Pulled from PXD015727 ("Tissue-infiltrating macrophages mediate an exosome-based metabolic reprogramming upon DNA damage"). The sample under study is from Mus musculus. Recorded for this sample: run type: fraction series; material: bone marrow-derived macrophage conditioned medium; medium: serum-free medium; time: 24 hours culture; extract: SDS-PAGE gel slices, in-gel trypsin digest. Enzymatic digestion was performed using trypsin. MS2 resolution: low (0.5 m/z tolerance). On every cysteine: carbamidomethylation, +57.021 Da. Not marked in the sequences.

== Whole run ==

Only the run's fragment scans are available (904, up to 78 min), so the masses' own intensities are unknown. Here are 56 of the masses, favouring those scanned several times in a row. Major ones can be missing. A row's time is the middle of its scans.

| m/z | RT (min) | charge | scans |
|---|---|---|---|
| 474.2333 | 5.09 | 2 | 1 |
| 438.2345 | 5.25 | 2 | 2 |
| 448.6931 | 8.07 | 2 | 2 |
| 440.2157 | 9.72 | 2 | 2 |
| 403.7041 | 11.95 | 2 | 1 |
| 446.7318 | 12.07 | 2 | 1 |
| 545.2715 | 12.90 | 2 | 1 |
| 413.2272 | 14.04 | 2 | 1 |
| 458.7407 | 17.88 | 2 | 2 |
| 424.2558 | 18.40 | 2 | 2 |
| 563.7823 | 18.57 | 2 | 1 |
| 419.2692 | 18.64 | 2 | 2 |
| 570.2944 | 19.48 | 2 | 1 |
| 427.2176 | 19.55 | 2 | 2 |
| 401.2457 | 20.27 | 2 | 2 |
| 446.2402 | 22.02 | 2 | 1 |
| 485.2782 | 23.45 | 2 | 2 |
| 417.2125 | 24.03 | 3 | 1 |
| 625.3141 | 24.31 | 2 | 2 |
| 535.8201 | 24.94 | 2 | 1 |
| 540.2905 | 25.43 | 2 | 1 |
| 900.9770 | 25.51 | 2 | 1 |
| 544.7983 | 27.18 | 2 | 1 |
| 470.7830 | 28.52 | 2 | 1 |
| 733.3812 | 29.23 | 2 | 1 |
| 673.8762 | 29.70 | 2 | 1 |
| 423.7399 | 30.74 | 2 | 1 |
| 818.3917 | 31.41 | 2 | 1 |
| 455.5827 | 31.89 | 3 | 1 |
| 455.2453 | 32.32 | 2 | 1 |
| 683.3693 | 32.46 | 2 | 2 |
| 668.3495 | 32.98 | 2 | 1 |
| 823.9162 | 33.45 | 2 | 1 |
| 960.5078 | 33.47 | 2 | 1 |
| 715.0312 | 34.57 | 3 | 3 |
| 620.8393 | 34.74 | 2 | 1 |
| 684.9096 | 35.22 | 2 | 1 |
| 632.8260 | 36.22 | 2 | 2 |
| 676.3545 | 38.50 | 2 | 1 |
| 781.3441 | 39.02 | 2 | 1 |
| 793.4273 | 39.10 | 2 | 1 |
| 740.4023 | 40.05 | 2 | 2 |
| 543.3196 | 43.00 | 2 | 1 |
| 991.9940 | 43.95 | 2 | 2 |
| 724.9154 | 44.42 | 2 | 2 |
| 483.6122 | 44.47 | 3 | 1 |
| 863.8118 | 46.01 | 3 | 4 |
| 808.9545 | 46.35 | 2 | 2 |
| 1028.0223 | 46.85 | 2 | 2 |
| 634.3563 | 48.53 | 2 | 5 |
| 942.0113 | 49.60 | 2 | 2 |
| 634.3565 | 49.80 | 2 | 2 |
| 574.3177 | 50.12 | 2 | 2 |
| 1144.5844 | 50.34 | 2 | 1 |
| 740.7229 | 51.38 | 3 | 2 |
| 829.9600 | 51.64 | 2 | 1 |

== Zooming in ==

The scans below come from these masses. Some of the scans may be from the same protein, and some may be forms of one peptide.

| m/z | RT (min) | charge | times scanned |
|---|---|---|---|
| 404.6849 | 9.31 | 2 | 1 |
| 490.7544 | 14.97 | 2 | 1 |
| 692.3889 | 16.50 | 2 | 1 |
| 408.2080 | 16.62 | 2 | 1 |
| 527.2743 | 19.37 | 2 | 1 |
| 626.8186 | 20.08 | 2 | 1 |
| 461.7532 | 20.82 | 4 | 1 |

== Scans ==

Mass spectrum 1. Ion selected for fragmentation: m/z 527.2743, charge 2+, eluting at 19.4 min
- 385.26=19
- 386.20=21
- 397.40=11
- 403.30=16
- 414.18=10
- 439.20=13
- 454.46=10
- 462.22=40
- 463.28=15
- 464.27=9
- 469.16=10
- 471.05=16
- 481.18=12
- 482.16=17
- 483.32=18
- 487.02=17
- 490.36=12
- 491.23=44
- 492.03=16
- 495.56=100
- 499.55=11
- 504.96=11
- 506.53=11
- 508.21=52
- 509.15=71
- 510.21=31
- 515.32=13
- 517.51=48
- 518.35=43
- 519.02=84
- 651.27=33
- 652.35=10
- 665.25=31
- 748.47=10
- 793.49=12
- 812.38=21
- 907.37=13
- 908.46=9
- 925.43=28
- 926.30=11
Peptide call: KLM[Oxidation]FDQQK
Reliability: 99%
Source protein: 1-phosphatidylinositol 4,5-bisphosphate phosphodiesterase gamma-2 (Plcg2, Q8CIH5)
Fragment assignments: 385.26 = y3-H2O, 386.20 = y3-NH3, 403.30 = y3, 651.27 = b5, 652.35 = b5 isotope, 665.25 = y5, 812.38 = y6, 907.37 = b7, 908.46 = b7 isotope, 925.43 = y7, 926.30 = y7 isotope

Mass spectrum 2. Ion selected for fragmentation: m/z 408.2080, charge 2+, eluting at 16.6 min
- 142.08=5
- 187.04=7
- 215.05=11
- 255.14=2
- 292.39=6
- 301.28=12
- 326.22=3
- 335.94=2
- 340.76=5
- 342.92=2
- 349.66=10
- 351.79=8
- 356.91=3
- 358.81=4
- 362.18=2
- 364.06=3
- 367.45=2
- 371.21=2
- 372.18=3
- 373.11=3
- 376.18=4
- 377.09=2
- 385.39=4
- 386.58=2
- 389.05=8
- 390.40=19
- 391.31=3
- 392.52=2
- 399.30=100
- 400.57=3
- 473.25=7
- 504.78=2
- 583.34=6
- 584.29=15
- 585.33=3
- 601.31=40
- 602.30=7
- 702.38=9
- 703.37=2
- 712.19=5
Peptide call: LTQM[Oxidation]AHV
Reliability: 99%
Source protein: Hexokinase-3 (Hk3, Q3TRM8)
Fragment assignments: 215.05 = b2, 255.14 = y2, 301.28 = y5^2, 349.66 = b6^2, 351.79 = y6^2, 399.30 = precursor-H2O^2, 584.29 = y5-NH3, 585.33 = y5-NH3 isotope, 601.31 = y5, 602.30 = y5 isotope, 702.38 = y6, 703.37 = y6 isotope

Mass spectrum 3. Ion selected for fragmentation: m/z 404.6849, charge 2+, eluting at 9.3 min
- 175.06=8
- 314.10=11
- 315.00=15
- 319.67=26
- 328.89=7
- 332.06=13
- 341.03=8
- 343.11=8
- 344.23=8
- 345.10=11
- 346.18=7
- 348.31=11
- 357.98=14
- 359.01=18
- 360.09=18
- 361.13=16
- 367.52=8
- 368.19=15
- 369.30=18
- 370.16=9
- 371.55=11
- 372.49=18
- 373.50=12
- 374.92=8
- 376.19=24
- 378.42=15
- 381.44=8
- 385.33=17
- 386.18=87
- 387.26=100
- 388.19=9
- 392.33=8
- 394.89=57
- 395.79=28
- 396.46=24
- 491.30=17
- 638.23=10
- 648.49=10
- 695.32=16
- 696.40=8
Peptide call: IGM[Oxidation]DGSGR
Reliability: 99%
Source protein: Prolow-density lipoprotein receptor-related protein 1 (Lrp1, Q91ZX7)
Fragment assignments: 175.06 = y1, 348.31 = y7^2, 376.19 = y4, 491.30 = y5, 638.23 = y6, 695.32 = y7, 696.40 = y7 isotope

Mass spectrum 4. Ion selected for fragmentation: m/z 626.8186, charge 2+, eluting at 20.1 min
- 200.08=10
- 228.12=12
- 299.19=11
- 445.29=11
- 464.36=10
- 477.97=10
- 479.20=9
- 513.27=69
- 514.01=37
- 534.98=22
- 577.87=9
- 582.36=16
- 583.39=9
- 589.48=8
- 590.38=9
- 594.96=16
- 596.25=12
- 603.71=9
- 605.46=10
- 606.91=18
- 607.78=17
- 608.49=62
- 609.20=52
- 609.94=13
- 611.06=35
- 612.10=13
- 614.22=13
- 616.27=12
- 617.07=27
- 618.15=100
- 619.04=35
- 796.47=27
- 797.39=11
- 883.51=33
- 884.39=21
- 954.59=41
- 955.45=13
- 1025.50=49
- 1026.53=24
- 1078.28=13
Peptide call: NIAASGKFSSDR
Reliability: 99%
Source protein: Glycogen phosphorylase, liver form (Pygl, Q9ET01)
Fragment assignments: 200.08 = a2, 228.12 = b2, 299.19 = b3, 464.36 = y4, 477.97 = y9^2, 513.27 = y10^2, 611.06 = y5, 612.10 = y5 isotope, 618.15 = precursor-H2O^2, 796.47 = y7, 797.39 = y7 isotope, 883.51 = y8, 884.39 = y8 isotope, 954.59 = y9, 955.45 = y9 isotope, 1025.50 = y10, 1026.53 = y10 isotope

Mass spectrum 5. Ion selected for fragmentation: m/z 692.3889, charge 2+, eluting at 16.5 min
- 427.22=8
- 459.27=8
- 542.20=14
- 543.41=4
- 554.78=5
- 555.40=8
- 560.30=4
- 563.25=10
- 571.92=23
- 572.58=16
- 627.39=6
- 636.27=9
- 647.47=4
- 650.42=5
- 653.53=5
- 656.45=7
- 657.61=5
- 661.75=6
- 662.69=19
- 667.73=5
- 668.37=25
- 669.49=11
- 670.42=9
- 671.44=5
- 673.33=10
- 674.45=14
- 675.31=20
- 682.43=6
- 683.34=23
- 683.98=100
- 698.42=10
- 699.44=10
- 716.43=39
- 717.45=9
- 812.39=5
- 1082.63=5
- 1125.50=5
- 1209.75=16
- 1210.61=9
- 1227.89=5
Peptide call: [Acetyl]-AKPLTDQEKRR
Reliability: 98%
Source protein: Glycogen phosphorylase, liver form (Pygl, Q9ET01)
Fragment assignments: 459.27 = y3, 571.92 = y9^2, 636.27 = y10^2, 650.42 = b6-H2O, 668.37 = b6, 669.49 = b6 isotope, 683.34 = precursor-H2O^2, 698.42 = y5-H2O, 716.43 = y5, 717.45 = y5 isotope, 1125.50 = y9-NH3, 1209.75 = b10, 1210.61 = b10 isotope

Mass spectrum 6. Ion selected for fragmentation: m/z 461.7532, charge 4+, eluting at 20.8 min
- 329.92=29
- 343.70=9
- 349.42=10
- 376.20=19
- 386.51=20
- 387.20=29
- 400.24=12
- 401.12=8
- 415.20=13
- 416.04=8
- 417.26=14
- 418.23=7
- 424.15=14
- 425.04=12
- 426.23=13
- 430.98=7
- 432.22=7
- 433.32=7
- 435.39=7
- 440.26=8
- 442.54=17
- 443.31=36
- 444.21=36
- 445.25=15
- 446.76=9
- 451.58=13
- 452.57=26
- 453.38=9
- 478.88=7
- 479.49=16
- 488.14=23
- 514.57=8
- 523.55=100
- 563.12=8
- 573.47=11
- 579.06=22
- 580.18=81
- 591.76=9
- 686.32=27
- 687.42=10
Peptide call: QLTVTQQSQEEVARVK
Reliability: 90%
Source protein: Huntingtin-interacting protein 1-related protein (Hip1r, Q9JKY5)
Fragment assignments: 523.55 = y9^2, 686.32 = b12^2

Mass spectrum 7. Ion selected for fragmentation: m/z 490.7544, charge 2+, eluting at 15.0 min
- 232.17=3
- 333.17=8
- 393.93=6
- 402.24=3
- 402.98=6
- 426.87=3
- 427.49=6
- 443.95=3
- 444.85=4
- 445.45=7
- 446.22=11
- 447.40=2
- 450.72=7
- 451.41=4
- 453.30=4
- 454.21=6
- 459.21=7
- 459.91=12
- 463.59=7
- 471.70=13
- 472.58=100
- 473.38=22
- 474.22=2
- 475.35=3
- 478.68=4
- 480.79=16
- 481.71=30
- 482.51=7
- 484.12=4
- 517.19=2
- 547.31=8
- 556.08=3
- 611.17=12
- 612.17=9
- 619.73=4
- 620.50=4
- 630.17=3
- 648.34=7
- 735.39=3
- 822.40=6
Peptide call: FANLDSSVK
Reliability: 90%
Source protein: Ral guanine nucleotide dissociation stimulator-like 1 (Rgl1, Q60695)
Fragment assignments: 402.24 = y4-H2O, 446.22 = b4, 447.40 = b4 isotope, 481.71 = precursor-H2O^2, 517.19 = y5-H2O, 735.39 = b7

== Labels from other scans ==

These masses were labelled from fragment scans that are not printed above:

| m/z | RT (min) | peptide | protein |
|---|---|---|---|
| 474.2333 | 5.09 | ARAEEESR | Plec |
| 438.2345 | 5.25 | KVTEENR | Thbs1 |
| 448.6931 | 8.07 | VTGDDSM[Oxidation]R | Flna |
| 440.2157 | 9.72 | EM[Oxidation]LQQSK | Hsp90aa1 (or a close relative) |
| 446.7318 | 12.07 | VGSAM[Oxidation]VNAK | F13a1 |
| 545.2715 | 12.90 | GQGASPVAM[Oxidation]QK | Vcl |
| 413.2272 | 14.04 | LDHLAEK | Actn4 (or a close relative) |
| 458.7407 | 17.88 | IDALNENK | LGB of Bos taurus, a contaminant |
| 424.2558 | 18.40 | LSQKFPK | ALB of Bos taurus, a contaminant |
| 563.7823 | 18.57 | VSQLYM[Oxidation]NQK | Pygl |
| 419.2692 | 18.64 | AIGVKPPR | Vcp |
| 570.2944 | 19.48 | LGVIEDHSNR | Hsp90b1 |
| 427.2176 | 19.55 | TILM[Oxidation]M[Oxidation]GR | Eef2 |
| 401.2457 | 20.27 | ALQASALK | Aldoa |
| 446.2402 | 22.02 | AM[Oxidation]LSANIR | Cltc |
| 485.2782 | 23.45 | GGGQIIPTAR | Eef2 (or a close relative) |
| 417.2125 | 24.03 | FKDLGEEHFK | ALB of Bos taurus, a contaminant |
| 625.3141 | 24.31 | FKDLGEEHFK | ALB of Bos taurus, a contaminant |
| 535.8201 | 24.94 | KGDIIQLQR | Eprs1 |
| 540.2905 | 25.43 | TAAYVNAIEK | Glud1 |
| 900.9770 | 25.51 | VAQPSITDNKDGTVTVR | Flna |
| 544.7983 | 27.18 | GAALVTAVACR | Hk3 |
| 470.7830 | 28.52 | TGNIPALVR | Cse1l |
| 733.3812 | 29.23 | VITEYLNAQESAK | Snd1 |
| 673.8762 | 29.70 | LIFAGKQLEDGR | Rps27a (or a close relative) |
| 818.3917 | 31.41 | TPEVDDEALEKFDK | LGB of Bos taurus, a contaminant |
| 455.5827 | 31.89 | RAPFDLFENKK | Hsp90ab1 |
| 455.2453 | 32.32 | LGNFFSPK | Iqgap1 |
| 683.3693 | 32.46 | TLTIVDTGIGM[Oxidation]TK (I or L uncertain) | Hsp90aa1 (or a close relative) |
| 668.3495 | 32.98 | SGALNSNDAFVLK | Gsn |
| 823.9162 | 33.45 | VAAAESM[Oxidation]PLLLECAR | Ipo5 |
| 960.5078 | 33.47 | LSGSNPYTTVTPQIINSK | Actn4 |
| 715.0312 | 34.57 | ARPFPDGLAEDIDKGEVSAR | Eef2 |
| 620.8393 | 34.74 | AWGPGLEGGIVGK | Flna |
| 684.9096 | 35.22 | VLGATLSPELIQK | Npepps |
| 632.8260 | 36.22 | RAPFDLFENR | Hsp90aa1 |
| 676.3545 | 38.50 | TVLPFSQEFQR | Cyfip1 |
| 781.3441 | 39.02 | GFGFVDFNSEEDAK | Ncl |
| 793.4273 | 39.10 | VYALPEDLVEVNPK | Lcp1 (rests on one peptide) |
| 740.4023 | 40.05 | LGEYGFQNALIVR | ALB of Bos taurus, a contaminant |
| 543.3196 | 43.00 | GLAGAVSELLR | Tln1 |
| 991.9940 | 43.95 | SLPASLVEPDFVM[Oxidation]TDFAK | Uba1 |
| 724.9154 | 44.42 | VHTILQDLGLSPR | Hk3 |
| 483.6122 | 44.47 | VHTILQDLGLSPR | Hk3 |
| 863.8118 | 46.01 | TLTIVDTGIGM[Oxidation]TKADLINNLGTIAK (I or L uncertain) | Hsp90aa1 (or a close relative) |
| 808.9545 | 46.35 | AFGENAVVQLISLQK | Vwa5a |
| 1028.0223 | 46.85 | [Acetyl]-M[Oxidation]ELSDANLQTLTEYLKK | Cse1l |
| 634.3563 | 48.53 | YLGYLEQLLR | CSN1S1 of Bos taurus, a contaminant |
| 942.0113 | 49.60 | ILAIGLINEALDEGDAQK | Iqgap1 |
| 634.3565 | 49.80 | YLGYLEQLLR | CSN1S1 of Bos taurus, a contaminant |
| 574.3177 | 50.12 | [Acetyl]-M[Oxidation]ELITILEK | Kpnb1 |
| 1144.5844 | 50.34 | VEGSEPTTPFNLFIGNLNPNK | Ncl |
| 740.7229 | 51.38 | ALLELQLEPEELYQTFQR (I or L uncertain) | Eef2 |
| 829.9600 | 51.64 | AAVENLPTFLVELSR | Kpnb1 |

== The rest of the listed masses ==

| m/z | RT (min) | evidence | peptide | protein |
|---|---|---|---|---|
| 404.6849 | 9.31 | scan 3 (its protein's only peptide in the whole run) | IGM[Oxidation]DGSGR | Lrp1 (rests on one peptide) |
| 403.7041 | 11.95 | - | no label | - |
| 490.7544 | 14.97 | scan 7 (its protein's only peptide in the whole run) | FANLDSSVK | Rgl1 (rests on one peptide) |
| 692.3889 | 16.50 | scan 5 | [Acetyl]-AKPLTDQEKRR | Pygl |
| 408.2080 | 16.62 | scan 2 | LTQM[Oxidation]AHV | Hk3 |
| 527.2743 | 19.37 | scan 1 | KLM[Oxidation]FDQQK | Plcg2 |
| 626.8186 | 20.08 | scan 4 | NIAASGKFSSDR | Pygl |
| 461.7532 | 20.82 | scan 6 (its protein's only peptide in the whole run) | QLTVTQQSQEEVARVK | Hip1r (rests on one peptide) |
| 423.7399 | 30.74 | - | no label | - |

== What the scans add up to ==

- Scans 4 and 5: 2 peptides of Glycogen phosphorylase, liver form (Pygl, Q9ET01). These scans cover residues 2-12 and 805-816 of its 850 residues.